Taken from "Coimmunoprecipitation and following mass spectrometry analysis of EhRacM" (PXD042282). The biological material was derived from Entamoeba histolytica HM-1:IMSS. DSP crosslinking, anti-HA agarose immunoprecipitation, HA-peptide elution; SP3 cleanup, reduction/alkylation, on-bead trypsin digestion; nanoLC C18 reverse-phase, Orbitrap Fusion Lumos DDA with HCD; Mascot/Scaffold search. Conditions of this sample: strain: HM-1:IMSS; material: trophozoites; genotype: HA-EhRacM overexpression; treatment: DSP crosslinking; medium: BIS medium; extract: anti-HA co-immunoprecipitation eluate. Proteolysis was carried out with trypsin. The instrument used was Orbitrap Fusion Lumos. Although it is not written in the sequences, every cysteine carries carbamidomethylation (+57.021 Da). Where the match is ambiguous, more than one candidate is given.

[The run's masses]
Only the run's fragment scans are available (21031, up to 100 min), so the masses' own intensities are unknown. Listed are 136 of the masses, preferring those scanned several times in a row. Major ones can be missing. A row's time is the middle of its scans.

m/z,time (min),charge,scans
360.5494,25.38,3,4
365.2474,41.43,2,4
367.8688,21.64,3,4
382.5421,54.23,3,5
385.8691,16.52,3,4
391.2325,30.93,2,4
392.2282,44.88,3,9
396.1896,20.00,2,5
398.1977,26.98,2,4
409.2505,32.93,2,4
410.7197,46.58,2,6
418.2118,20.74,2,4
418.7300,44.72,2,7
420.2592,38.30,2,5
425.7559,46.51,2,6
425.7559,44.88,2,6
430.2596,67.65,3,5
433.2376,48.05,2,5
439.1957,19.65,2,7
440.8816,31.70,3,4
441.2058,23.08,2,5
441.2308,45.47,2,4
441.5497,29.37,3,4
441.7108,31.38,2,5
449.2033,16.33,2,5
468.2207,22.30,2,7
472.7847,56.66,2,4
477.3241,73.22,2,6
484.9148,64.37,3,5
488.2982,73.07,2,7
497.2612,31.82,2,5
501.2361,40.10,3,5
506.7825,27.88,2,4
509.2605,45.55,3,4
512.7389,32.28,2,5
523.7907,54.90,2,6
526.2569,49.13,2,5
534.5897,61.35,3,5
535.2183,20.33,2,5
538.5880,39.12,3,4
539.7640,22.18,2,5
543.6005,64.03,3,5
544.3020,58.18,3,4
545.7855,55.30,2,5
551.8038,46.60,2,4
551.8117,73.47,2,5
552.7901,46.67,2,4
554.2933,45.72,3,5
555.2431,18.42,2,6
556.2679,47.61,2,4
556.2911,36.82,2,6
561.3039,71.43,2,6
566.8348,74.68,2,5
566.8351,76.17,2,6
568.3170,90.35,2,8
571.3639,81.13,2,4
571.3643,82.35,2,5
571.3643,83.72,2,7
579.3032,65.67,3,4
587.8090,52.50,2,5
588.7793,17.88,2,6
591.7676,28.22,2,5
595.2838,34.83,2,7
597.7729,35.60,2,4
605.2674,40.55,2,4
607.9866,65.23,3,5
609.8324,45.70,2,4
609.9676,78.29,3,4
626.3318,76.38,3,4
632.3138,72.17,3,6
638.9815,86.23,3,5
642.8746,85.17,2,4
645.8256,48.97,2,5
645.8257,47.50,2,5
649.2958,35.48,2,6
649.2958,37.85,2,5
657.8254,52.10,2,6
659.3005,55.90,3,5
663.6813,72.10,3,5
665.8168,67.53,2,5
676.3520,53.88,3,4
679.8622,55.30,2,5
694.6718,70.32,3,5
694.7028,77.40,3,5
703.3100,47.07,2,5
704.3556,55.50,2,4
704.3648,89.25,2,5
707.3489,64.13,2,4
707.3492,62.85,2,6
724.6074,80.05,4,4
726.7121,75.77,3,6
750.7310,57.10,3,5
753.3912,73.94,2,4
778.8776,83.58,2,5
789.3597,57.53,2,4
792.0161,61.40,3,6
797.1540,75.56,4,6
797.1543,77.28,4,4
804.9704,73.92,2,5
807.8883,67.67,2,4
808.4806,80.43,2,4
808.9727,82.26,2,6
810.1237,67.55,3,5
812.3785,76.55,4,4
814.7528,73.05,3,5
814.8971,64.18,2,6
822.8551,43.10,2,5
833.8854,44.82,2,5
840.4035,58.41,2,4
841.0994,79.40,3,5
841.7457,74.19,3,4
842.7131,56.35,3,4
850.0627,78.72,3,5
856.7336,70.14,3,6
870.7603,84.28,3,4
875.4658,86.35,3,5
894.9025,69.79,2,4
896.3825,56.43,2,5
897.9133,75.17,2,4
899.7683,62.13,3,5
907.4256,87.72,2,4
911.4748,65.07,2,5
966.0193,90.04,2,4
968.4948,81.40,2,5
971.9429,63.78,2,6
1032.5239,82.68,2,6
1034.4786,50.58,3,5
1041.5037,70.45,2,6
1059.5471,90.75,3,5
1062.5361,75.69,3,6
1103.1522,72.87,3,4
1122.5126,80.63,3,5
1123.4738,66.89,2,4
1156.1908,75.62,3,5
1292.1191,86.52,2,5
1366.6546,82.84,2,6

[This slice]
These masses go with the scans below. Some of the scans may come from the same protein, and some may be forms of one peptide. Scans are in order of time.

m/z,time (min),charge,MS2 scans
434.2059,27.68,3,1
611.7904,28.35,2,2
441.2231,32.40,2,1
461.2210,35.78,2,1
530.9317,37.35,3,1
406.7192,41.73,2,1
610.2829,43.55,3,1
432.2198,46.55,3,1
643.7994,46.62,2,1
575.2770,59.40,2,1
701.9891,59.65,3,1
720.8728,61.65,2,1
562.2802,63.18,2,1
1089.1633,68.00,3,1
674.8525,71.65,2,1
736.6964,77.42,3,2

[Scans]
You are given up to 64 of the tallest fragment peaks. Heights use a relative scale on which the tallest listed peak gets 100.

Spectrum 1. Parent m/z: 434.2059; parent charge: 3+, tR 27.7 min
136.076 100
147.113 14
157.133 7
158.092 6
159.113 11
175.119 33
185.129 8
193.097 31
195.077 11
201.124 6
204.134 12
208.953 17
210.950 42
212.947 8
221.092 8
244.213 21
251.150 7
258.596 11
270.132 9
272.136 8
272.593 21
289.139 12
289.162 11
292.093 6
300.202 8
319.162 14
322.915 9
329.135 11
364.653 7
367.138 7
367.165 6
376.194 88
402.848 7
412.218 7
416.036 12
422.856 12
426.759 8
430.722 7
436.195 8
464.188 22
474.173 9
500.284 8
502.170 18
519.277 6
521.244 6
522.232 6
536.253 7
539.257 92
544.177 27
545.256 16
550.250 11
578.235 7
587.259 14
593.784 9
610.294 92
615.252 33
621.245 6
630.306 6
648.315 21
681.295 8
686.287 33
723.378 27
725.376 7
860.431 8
Fragment annotation: y1+ +R at 175.119, y2+ +N at 289.162, y3+ +S at 376.194, y4+ +Y at 539.257, y4++ at 270.132, y5+ +A at 610.294, y6+ +L at 723.378, y7+ +H at 860.431, y7++ at 430.722, y9++ +ND at 545.256, y10++ +P at 593.784, b5+ at 578.235, y1-NH3+ at 158.092, y2-NH3+ at 272.136, y4-H2O+ at 521.244, y4-NH3+ at 522.232, y9-H2O++ at 536.253, b2-NH3+ at 195.077, LA-CO internal at 157.133, LA internal at 185.129, HL internal at 251.150, NDH internal at 367.138, PNDH internal at 464.188, immonium Y at 136.076
Shortlist:
1. NPNDHLAYSNR (prob. 99%)
From: TPR repeat protein (EHI_023300, C4LUP1)

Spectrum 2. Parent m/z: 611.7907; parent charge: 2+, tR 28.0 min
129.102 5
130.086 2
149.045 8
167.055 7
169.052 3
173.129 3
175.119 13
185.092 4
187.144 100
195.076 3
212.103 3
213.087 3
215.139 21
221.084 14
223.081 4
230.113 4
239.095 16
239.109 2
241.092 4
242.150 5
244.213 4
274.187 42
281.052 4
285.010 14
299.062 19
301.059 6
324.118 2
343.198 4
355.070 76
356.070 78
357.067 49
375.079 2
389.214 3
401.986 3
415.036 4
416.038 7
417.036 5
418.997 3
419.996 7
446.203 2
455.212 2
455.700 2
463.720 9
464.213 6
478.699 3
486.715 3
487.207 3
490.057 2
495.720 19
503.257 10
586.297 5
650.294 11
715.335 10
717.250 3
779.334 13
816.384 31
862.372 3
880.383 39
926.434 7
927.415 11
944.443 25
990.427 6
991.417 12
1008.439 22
Fragment annotation: y1+ +R at 175.119, y2+ +V at 274.187, y3+ +D at 389.214, y4+ +N at 503.257, y5+ +M(+15.99) at 650.294, y6+ +E at 779.334, y7+ +T at 880.383, y8+ +Q at 1008.439, b2+ +TL at 215.139, b3+ +Q at 343.198, y5-CH4SO+ at 586.297, y6-CH4SO+ at 715.335, y7-CH4SO+ at 816.384, y7-H2O+ at 862.372, y8-CH4SO+ at 944.443, y8-H2O+ at 990.427, y8-NH3+ at 991.417, y8-H2O++ at 495.720, a2+ at 187.144
Shortlist:
1. TLQTEM(+15.99)NDVR (prob. 99%)
From: TPR repeat protein (EHI_023300, C4LUP1)

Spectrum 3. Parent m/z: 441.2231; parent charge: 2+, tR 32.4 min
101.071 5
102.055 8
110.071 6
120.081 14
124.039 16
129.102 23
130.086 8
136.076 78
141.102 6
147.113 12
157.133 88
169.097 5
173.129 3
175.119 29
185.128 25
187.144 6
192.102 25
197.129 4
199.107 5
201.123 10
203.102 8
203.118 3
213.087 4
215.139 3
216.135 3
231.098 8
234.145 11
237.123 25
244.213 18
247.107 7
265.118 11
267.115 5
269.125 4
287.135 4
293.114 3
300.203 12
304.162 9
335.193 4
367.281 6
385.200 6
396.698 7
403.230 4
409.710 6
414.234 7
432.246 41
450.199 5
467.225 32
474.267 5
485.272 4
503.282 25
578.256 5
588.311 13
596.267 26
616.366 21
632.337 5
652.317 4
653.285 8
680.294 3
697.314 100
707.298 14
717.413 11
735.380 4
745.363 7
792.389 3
Fragment annotation: y1+ +R at 175.119, y2+ +E at 304.162, y3+ +Y at 467.225, y4+ +E at 596.267, y5+ +T at 697.314, b2+ +AL at 185.128, y2-NH3+ at 287.135, y3-NH3+ at 450.199, y4-H2O+ at 578.256, y5-NH3+ at 680.294, y6-H2O+ at 792.389, y6-H2O++ at 396.698, a2+ at 157.133, LT-CO internal at 187.144, LT-H2O internal at 197.129, TE-CO internal at 203.102, TE-H2O internal at 213.087, LT internal at 215.139, TE internal at 231.098, EY internal at 293.114, immonium E at 102.055, immonium Y at 136.076
Shortlist:
1. ALTEYER (prob. 99%)
From: TPR repeat protein (EHI_023300, C4LUP1)
Probably mixed in: YTIAPTSK (2+, m/z 440.74): y1+ at 147.113, y2+ at 234.145, b2+ at 265.118, y3+ at 335.193, y4+ at 432.246, y5+ at 503.282, y6+ at 616.366, y7+ at 717.413

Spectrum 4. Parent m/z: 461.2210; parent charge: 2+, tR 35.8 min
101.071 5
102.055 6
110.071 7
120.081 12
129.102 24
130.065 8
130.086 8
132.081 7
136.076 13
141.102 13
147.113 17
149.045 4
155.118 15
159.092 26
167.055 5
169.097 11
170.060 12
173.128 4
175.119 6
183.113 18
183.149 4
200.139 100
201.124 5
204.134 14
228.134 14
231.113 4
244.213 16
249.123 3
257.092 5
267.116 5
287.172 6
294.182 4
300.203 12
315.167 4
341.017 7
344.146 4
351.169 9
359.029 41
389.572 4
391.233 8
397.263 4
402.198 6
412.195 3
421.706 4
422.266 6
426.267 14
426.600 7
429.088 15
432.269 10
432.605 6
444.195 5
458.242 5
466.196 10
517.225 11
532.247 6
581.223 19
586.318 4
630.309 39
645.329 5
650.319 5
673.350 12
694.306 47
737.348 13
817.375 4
Fragment annotation: y1+ +K at 147.113, y2+ +G at 204.134, y3+ +M(+15.99) at 351.169, y4+ +D at 466.196, y5+ +D at 581.223, y6+ +L at 694.306, b2+ +NI at 228.134, y1-H2O+ at 129.102, y1-NH3+ at 130.086, y3-CH4SO+ at 287.172, y4-CH4SO+ at 402.198, y5-CH4SO+ at 517.225, y6-CH4SO+ at 630.309, a2+ at 200.139, LDD internal at 344.146
Shortlist:
1. NILDDM(+15.99)GK (prob. 99%)
From: TPR repeat protein (EHI_023300, C4LUP1)

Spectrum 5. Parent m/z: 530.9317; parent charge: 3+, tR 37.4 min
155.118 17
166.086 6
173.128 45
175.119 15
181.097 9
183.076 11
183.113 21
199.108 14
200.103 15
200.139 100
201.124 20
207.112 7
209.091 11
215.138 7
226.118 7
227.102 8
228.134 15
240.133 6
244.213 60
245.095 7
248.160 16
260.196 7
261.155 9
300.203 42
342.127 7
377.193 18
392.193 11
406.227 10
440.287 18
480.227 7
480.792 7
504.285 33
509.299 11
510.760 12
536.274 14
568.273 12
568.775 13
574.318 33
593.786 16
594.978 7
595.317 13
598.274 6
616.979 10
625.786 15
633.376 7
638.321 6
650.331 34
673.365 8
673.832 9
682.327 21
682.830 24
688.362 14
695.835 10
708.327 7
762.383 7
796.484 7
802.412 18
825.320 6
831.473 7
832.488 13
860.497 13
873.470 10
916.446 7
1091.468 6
Fragment annotation: y2+ +TK at 248.160, y4+ +SA at 406.227, y6+ +PA at 574.318, y7+ +N at 688.362, y9+ +GK at 873.470, y10++ +M(+15.99) at 510.760, y11++ +D at 568.273, y12++ +D at 625.786, y13++ +L at 682.327, b2+ +NI at 228.134, y11-CH4SO++ at 536.274, y12-CH4SO++ at 593.786, y13-CH4SO++ at 650.331, a2+ at 200.139, y11++ M+1 at 568.775, y13++ M+1 at 682.830
Shortlist:
1. NILDDM(+15.99)GKNPASATK (prob. 99%)
From: TPR repeat protein (EHI_023300, C4LUP1)

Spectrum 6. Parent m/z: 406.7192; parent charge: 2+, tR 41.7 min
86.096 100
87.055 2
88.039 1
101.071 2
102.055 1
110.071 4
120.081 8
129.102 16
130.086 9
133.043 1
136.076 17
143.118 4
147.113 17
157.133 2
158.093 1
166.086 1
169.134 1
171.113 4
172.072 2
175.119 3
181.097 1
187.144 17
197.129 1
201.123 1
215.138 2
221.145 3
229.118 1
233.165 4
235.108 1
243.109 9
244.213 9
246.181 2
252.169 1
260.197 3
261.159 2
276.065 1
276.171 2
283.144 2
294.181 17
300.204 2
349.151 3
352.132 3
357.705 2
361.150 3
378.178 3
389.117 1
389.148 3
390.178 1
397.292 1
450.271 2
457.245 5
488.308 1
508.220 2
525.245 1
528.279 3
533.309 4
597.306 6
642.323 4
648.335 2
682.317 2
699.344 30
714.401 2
Fragment annotation: y1+ +K at 147.113, y2+ +F at 294.181, y3+ +Y at 457.245, y4+ +A at 528.279, y5+ +N at 642.323, y6+ +G at 699.344, b2+ +IG at 171.113, y1-H2O+ at 129.102, y1-NH3+ at 130.086, y2-H2O+ at 276.171, y6-NH3+ at 682.317, a2+ at 143.118, GN internal at 172.072, AY internal at 235.108, GNA internal at 243.109, NAY internal at 349.151, immonium L/I at 86.096, immonium N at 87.055, immonium F at 120.081, immonium Y at 136.076
Shortlist:
1. IGNAYFK (prob. 99%)
From: TPR repeat protein (EHI_023300, C4LUP1)

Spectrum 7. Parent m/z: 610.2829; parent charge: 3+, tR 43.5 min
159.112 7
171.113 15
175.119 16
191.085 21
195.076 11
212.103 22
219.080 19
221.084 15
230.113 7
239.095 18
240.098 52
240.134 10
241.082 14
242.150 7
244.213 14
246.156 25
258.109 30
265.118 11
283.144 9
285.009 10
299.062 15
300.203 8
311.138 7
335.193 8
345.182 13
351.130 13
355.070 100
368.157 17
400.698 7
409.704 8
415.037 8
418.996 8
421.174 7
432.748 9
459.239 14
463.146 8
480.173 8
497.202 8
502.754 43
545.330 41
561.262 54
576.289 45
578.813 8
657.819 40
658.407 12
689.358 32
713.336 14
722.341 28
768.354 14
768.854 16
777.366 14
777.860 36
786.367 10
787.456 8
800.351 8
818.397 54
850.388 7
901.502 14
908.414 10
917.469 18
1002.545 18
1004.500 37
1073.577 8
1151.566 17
Fragment annotation: y1+ +R at 175.119, y2+ +A at 246.156, y5+ +GEE at 561.262, y6+ +K at 689.358, y6++ at 345.182, y7+ +E at 818.397, y7++ at 409.704, y8+ +V at 917.469, y8++ at 459.239, y9+ +S at 1004.500, y9++ at 502.754, y10+ +F at 1151.566, y10++ at 576.289, y11++ +Y at 657.819, y12++ +E at 722.341, y13++ +Q at 786.367, b2+ +EQ at 258.109, y7-H2O++ at 400.698, y12-H2O++ at 713.336, y13-H2O++ at 777.366, y13-NH3++ at 777.860, b2-H2O+ at 240.098, b2-NH3+ at 241.082, b3-H2O+ at 368.157, b4-H2O+ at 497.202, a2+ at 230.113, YF-CO internal at 283.144, YF internal at 311.138, QEY internal at 421.174
Shortlist:
1. EQQEYFSVEKGEEAR (prob. 99%)
From: TPR repeat protein (EHI_023300, C4LUP1)

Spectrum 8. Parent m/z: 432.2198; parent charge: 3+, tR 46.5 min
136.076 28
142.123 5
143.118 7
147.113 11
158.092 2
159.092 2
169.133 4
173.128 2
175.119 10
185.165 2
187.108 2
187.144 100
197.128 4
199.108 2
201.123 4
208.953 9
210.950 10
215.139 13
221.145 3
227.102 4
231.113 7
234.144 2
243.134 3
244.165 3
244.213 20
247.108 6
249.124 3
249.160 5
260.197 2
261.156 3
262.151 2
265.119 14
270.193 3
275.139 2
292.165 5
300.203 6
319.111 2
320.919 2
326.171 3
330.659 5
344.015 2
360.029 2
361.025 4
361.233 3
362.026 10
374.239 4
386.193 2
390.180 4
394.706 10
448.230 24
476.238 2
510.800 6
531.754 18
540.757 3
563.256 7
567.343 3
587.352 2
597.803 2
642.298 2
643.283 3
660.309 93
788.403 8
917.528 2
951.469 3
Fragment annotation: y1+ +R at 175.119, y2+ +S at 262.151, y3+ +W at 448.230, y4+ +D at 563.256, y5+ +P at 660.309, y5++ at 330.659, y6+ +K at 788.403, y6++ at 394.706, y7+ +Y at 951.469, y7++ at 476.238, y8++ +E at 540.757, b2+ +TI at 215.139, y1-NH3+ at 158.092, y5-H2O+ at 642.298, y5-NH3+ at 643.283, y6-NH3++ at 386.193, y8-H2O++ at 531.754, b2-H2O+ at 197.128, b3-H2O+ at 326.171, a2+ at 187.144, IE internal at 243.134, YK internal at 292.165, immonium Y at 136.076, immonium W at 159.092
Shortlist:
1. TIEYKPDWSR (prob. 99%)
From: TPR repeat protein (EHI_023300, C4LUP1)

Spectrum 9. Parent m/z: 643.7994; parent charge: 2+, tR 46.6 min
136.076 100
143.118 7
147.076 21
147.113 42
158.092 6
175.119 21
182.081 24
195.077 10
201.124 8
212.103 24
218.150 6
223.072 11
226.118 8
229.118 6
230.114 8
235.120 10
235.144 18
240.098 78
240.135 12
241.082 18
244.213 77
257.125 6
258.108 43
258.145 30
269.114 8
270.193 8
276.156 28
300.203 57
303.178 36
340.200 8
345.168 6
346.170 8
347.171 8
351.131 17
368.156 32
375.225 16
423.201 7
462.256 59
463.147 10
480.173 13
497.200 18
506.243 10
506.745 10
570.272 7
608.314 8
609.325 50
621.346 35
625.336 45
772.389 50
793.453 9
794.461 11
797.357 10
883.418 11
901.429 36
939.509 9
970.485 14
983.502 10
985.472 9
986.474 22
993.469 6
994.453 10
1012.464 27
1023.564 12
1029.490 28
Compared with scan 7, the neutral mass is about 542.24 Da lighter. Recurring here: that scan's b2+. Moved by the same mass: that scan's y6+ to 147.113 (y1+ here), y7+ to 276.156 (y2+ here), y8+ to 375.225 (y3+ here), y9+ to 462.256 (y4+ here), y10+ to 609.325 (y5+ here).
Fragment annotation: y1+ +K at 147.113, y2+ +E at 276.156, y3+ +V at 375.225, y4+ +S at 462.256, y5+ +F at 609.325, y6+ +Y at 772.389, y7+ +E at 901.429, y8+ +Q at 1029.490, b2+ +EQ at 258.108, y2-H2O+ at 258.145, y7-H2O+ at 883.418, y8-NH3+ at 1012.464, y8-H2O++ at 506.243, y9-H2O++ at 570.272, b2-H2O+ at 240.098, b2-NH3+ at 241.082, b3-H2O+ at 368.156, b4-H2O+ at 497.200, a2+ at 230.114, VE-CO internal at 201.124, VE internal at 229.118, QQ internal at 257.125, immonium Y at 136.076, y8-H2O++ M+1 at 506.745
Shortlist:
1. EQQEYFSVEK (prob. 99%)
From: TPR repeat protein (EHI_023300, C4LUP1)

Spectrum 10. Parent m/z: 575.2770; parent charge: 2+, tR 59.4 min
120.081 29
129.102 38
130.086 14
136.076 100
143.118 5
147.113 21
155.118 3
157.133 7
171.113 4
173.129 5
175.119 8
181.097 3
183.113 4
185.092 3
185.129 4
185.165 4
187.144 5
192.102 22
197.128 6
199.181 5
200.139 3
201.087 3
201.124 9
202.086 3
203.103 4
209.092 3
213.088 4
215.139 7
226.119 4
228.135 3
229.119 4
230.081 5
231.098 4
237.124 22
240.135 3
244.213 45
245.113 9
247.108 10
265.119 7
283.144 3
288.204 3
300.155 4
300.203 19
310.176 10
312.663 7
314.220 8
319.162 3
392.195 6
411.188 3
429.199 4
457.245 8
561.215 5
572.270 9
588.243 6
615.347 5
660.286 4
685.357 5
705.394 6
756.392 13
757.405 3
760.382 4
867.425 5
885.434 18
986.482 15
Fragment annotation: y1+ +K at 147.113, y2+ +Y at 310.176, y3+ +F at 457.245, y4+ +D at 572.270, y5+ +L at 685.357, y6+ +A at 756.392, y7+ +E at 885.434, y8+ +T at 986.482, b2+ +YT at 265.119, y1-H2O+ at 129.102, y1-NH3+ at 130.086, y7-H2O+ at 867.425, b2-H2O+ at 247.108, a2+ at 237.124, AL-CO internal at 157.133, AL internal at 185.129, EA internal at 201.087, LD-CO internal at 201.124, TE-CO internal at 203.103, TE-H2O internal at 213.088, LD internal at 229.119, TE internal at 231.098, ALD internal at 300.155, EALD internal at 429.199, immonium F at 120.081, immonium Y at 136.076
Shortlist:
1. YTEALDFYK (prob. 99%)
From: TPR repeat protein (EHI_023300, C4LUP1)

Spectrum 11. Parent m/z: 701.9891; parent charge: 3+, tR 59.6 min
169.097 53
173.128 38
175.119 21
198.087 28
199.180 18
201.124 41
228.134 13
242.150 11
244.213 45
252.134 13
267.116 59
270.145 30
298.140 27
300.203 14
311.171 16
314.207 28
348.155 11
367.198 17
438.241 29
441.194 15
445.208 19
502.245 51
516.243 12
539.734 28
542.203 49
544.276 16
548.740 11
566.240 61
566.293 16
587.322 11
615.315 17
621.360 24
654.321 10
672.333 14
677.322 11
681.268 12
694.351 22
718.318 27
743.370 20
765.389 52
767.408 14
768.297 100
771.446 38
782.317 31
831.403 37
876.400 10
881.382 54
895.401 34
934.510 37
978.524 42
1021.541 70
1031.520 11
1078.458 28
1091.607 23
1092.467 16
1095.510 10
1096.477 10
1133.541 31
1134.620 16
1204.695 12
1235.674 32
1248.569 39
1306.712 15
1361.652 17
Fragment annotation: y1+ +R at 175.119, y4+ +PMM(+31.99) at 566.240, y5+ +D at 681.268, y6+ +T at 782.317, y7+ +L at 895.401, y9+ +SI at 1095.510, b5+ at 542.203, b7+ +PE at 768.297, b8+ +I at 881.382, b8++ at 441.194, b10+ +QS at 1096.477, b10++ at 548.740, b10-H2O+ at 1078.458, b10-H2O++ at 539.734, SIL internal at 314.207
Shortlist:
1. HAM(+15.99)ADPEIQSILTDPMM(+31.99)R (prob. 45%)
2. HAM(+15.99)ADPEIQSILTDPM(+31.99)MR (prob. 45%)
From: TPR repeat protein (EHI_023300, C4LUP1)

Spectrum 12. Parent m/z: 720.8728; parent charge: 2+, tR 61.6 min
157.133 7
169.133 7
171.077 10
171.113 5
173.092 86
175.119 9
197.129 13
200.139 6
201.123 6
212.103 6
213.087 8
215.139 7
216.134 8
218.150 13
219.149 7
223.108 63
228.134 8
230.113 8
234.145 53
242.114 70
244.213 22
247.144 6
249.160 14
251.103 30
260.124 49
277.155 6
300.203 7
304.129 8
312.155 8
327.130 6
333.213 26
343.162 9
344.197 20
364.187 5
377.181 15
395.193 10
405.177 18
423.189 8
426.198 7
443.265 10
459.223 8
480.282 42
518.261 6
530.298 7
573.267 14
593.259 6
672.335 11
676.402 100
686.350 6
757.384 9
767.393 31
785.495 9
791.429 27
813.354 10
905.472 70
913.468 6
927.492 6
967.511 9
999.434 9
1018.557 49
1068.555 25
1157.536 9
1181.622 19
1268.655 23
Fragment annotation: y2+ +SK at 234.145, y3+ +V at 333.213, y4+ +F at 480.282, y6+ +PV at 676.402, y7+ +D at 791.429, y8+ +N at 905.472, y9+ +L at 1018.557, y10+ +Y at 1181.622, y11+ +S at 1268.655, b2+ +TA at 173.092, b3+ +S at 260.124, b4+ +Y at 423.189, y2-H2O+ at 216.134, b3-H2O+ at 242.114, b4-H2O+ at 405.177, b5-H2O+ at 518.261, a4+ at 395.193, PV-CO internal at 169.133, PV internal at 197.129, LN-CO internal at 200.139, DP internal at 213.087, VF-CO internal at 219.149, SY-CO internal at 223.108, LN internal at 228.134, VF internal at 247.144, YL-CO internal at 249.160, SY internal at 251.103, YL internal at 277.155, DPV internal at 312.155, NDP internal at 327.130, LND internal at 343.162, PVF internal at 344.197, SYL internal at 364.187, NDPV internal at 426.198, PVFV internal at 443.265, DPVF internal at 459.223, PVFVS internal at 530.298
Shortlist:
1. TASYLNDPVFVSK (prob. 99%)
From: TPR repeat protein (EHI_023300, C4LUP1)

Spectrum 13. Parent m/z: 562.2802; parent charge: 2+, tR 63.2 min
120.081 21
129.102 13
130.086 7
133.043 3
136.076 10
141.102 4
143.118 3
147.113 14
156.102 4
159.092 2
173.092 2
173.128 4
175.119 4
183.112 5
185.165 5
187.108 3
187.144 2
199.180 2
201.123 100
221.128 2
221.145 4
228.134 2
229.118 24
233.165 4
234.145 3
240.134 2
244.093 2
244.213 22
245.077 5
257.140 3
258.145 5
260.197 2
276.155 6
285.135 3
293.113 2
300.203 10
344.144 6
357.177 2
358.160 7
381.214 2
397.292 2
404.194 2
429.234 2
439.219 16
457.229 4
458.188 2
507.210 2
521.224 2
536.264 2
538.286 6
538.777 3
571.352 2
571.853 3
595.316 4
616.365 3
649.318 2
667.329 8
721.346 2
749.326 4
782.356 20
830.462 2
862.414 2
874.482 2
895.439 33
Fragment annotation: y1+ +K at 147.113, y2+ +E at 276.155, y3+ +Y at 439.219, y4+ +V at 538.286, y5+ +E at 667.329, y6+ +D at 782.356, y7+ +L at 895.439, b2+ +DI at 229.118, b4+ +LD at 457.229, y1-H2O+ at 129.102, y1-NH3+ at 130.086, y2-H2O+ at 258.145, y5-H2O+ at 649.318, a2+ at 201.123, a4+ at 429.234, DE internal at 245.077, YE internal at 293.113, DEV internal at 344.144, LDE internal at 358.160, DEVY internal at 507.210, EVYE internal at 521.224, immonium Y at 136.076
Shortlist:
1. DILDEVYEK (prob. 99%)
From: TPR repeat protein (EHI_023300, C4LUP1)

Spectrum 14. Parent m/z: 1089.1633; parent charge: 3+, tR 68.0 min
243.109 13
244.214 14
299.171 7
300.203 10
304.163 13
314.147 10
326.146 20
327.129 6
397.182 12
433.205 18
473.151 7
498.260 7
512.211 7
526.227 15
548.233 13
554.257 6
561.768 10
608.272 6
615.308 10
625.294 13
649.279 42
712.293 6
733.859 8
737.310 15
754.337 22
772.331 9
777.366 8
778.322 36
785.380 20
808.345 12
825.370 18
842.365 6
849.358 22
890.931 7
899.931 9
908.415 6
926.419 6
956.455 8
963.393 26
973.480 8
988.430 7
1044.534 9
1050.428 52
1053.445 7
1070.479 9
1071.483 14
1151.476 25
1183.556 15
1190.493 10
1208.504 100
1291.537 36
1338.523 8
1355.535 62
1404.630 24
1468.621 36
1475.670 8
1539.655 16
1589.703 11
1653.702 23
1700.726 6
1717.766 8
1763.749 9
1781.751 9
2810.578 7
Fragment annotation: y2+ +ER at 304.163, y3+ +E at 433.205, y4+ +D at 548.233, y5+ +T at 649.279, y6+ +E at 778.322, y7+ +A at 849.358, y8+ +N at 963.393, y9+ +S at 1050.428, y10+ +T at 1151.476, y11+ +G at 1208.504, y12+ +M(+15.99) at 1355.535, y13+ +I at 1468.621, y14+ +A at 1539.655, y15+ +N at 1653.702, y16+ +Q at 1781.751, b5+ at 554.257, b6+ +A at 625.294, b7+ +E at 754.337, b8+ +A at 825.370, b9+ +T at 926.419, b11+ +SG at 1070.479, b12+ +I at 1183.556, y11-H2O+ at 1190.493, y12-CH4SO+ at 1291.537, y12-NH3+ at 1338.523, y14-CH4SO+ at 1475.670, y15-CH4SO+ at 1589.703, y16-CH4SO+ at 1717.766, y16-H2O+ at 1763.749, y27-H2O++ at 1404.630, b6-NH3+ at 608.272, b7-NH3+ at 737.310, b8-NH3+ at 808.345, b9-H2O+ at 908.415, b11-NH3+ at 1053.445, QN internal at 243.109, NAI internal at 299.171, QNA internal at 314.147, PNN internal at 326.146, DPN internal at 327.129, PNNA internal at 397.182, PNNAE internal at 526.227
Shortlist:
1. IDPNNAEATSGITTVQNAIM(+15.99)GTSNAETDEER (prob. 99%)
From: TPR repeat protein (EHI_023300, C4LUP1)

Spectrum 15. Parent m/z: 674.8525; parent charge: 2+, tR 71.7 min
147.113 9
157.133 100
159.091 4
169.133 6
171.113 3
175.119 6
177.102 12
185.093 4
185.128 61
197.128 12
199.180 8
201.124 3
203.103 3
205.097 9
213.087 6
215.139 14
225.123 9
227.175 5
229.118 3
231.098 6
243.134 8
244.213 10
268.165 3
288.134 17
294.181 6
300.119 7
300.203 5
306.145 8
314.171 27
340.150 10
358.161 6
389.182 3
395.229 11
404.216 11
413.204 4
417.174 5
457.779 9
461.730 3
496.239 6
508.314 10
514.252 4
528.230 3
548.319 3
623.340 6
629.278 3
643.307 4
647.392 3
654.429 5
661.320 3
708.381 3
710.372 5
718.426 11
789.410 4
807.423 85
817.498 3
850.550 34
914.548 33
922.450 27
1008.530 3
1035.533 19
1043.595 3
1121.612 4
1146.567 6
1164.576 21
Fragment annotation: y1+ +K at 147.113, y2+ +F at 294.181, y3+ +T at 395.229, y4+ +L at 508.314, y5+ +D at 623.340, y6+ +S at 710.372, y7+ +P at 807.423, y7++ at 404.216, y8+ +D at 922.450, y8++ at 461.730, y9+ +L at 1035.533, y10+ +E at 1164.576, b2+ +AI at 185.128, b3+ +E at 314.171, y7-H2O+ at 789.410, y10-H2O+ at 1146.567, a2+ at 157.133, PS internal at 185.093, LT-H2O internal at 197.128, LD-CO internal at 201.124, DP internal at 213.087, LT internal at 215.139, IE-H2O internal at 225.123, LD internal at 229.118, IE internal at 243.134, DPS internal at 300.119, ELD-H2O internal at 340.150, ELD internal at 358.161, LDPS internal at 413.204, PSDLT internal at 514.252, PSDLTF internal at 661.320
Shortlist:
1. AIELDPSDLTFK (prob. 99%)
From: TPR repeat protein (EHI_023300, C4LUP1)
Probably mixed in: GFTEPVAVM(+15.99)LLR (2+, m/z 674.87): y1+ at 175.119, b2+ at 205.097, b3+ at 306.145, y4+ at 548.319, y5+ at 647.392, y6+ at 718.426, y7+ at 817.498, y8+ at 914.548, y9+ at 1043.595

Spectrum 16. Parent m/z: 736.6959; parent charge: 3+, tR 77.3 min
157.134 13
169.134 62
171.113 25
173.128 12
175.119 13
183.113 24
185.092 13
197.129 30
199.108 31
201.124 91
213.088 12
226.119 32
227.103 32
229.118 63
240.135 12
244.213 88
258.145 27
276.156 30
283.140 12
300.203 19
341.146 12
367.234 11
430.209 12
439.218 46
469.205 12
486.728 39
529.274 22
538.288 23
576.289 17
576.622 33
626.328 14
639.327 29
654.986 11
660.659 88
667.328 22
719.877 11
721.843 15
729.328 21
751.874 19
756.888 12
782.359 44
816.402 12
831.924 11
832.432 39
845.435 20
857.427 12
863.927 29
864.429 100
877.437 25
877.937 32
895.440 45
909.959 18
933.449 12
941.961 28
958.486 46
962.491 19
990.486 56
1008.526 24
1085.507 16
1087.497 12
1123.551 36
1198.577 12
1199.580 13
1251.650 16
Relative to scan 13, the neutral mass is about 1084.52 Da heavier. Recurring here: that scan's y2+, y3+, y4+, y5+, y6+ and y7+.
Fragment annotation: y2+ +EK at 276.156, y3+ +Y at 439.218, y4+ +V at 538.288, y5+ +E at 667.328, y6+ +D at 782.359, y7+ +L at 895.440, y8+ +I at 1008.526, y9+ +D at 1123.551, y10+ +K at 1251.650, y10++ at 626.328, y14++ at 877.437, y15++ +E at 941.961, y16++ +P at 990.486, y16+++ at 660.659, b2+ +ID at 229.118, y2-H2O+ at 258.145, y14-CH4SO++ at 845.435, y15-CH4SO++ at 909.959, y15-NH3++ at 933.449, y16-CH4SO++ at 958.486, a2+ at 201.124, PEN internal at 341.146, PENQ internal at 469.205, PENQM(+15.99)L internal at 729.328, y14++ M+1 at 877.937
Shortlist:
1. IDPENQM(+15.99)LKDILDEVYEK (prob. 99%)
From: TPR repeat protein (EHI_023300, C4LUP1)

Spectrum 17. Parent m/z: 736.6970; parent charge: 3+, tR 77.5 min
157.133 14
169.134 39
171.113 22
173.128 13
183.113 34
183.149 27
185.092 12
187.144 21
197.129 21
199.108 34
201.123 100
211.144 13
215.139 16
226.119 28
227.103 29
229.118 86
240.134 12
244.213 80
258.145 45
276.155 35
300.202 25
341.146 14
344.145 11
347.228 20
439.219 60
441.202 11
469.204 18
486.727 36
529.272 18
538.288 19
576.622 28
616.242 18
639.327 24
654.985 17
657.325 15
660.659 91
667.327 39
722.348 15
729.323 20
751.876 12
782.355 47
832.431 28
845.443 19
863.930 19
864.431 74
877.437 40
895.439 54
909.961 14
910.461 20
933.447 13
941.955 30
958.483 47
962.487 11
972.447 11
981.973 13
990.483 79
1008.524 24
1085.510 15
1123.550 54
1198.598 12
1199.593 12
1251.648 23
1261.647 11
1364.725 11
Same precursor as scan 16 and at about the same time. Recurring here: that scan's y7+, y8+, y9+, y10+, y14++, y15++, y16++ and y16+++.
Fragment annotation: y2+ +EK at 276.155, y3+ +Y at 439.219, y4+ +V at 538.288, y5+ +E at 667.327, y6+ +D at 782.355, y7+ +L at 895.439, y8+ +I at 1008.524, y9+ +D at 1123.550, y10+ +K at 1251.648, y11+ +L at 1364.725, y14++ +NQM(+15.99) at 877.437, y15++ +E at 941.955, y16++ +P at 990.483, y16+++ at 660.659, b2+ +ID at 229.118, b11++ at 657.325, y2-H2O+ at 258.145, y14-CH4SO++ at 845.443, y15-CH4SO++ at 909.961, y15-NH3++ at 933.447, y16-CH4SO++ at 958.483, y16-NH3++ at 981.973, a2+ at 201.123, PE-CO internal at 199.108, PE internal at 227.103, PEN internal at 341.146, DEV internal at 344.145, PENQ internal at 469.204, PENQM(+15.99) internal at 616.242, PENQM(+15.99)L internal at 729.323, y15-CH4SO++ M+1 at 910.461
Shortlist:
1. IDPENQM(+15.99)LKDILDEVYEK (prob. 99%)
From: TPR repeat protein (EHI_023300, C4LUP1)

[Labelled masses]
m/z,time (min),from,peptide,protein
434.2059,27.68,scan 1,NPNDHLAYSNR,TPR repeat protein (C4LUP1)
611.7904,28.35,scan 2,TLQTEM(+15.99)NDVR,TPR repeat protein (C4LUP1)
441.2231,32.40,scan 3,ALTEYER,TPR repeat protein (C4LUP1)
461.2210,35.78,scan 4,NILDDM(+15.99)GK,TPR repeat protein (C4LUP1)
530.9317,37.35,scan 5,NILDDM(+15.99)GKNPASATK,TPR repeat protein (C4LUP1)
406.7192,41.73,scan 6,IGNAYFK,TPR repeat protein (C4LUP1)
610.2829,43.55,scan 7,EQQEYFSVEKGEEAR,TPR repeat protein (C4LUP1)
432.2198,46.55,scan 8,TIEYKPDWSR,TPR repeat protein (C4LUP1)
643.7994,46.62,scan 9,EQQEYFSVEK,TPR repeat protein (C4LUP1)
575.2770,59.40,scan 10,YTEALDFYK,TPR repeat protein (C4LUP1)
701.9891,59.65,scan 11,HAM(+15.99)ADPEIQSILTDPMM(+31.99)R (site uncertain),TPR repeat protein (C4LUP1)
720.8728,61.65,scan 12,TASYLNDPVFVSK,TPR repeat protein (C4LUP1)
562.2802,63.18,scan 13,DILDEVYEK,TPR repeat protein (C4LUP1)
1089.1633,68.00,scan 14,IDPNNAEATSGITTVQNAIM(+15.99)GTSNAETDEER,TPR repeat protein (C4LUP1)
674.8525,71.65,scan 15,AIELDPSDLTFK,TPR repeat protein (C4LUP1)
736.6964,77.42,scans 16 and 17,IDPENQM(+15.99)LKDILDEVYEK,TPR repeat protein (C4LUP1)

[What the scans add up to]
- Scans 1, 2, 3, 4, 5, 6, 7, 8, 9, 10, 11, 12, 13, 14, 15, 16 and 17: 16 peptides of TPR repeat protein (EHI_023300, C4LUP1). These scans cover residues 67-76, 104-121, 144-156, 166-175, 271-282, 325-331, 335-343, 369-383, 409-419, 466-472, 476-506 and 509-541 of its 564 residues.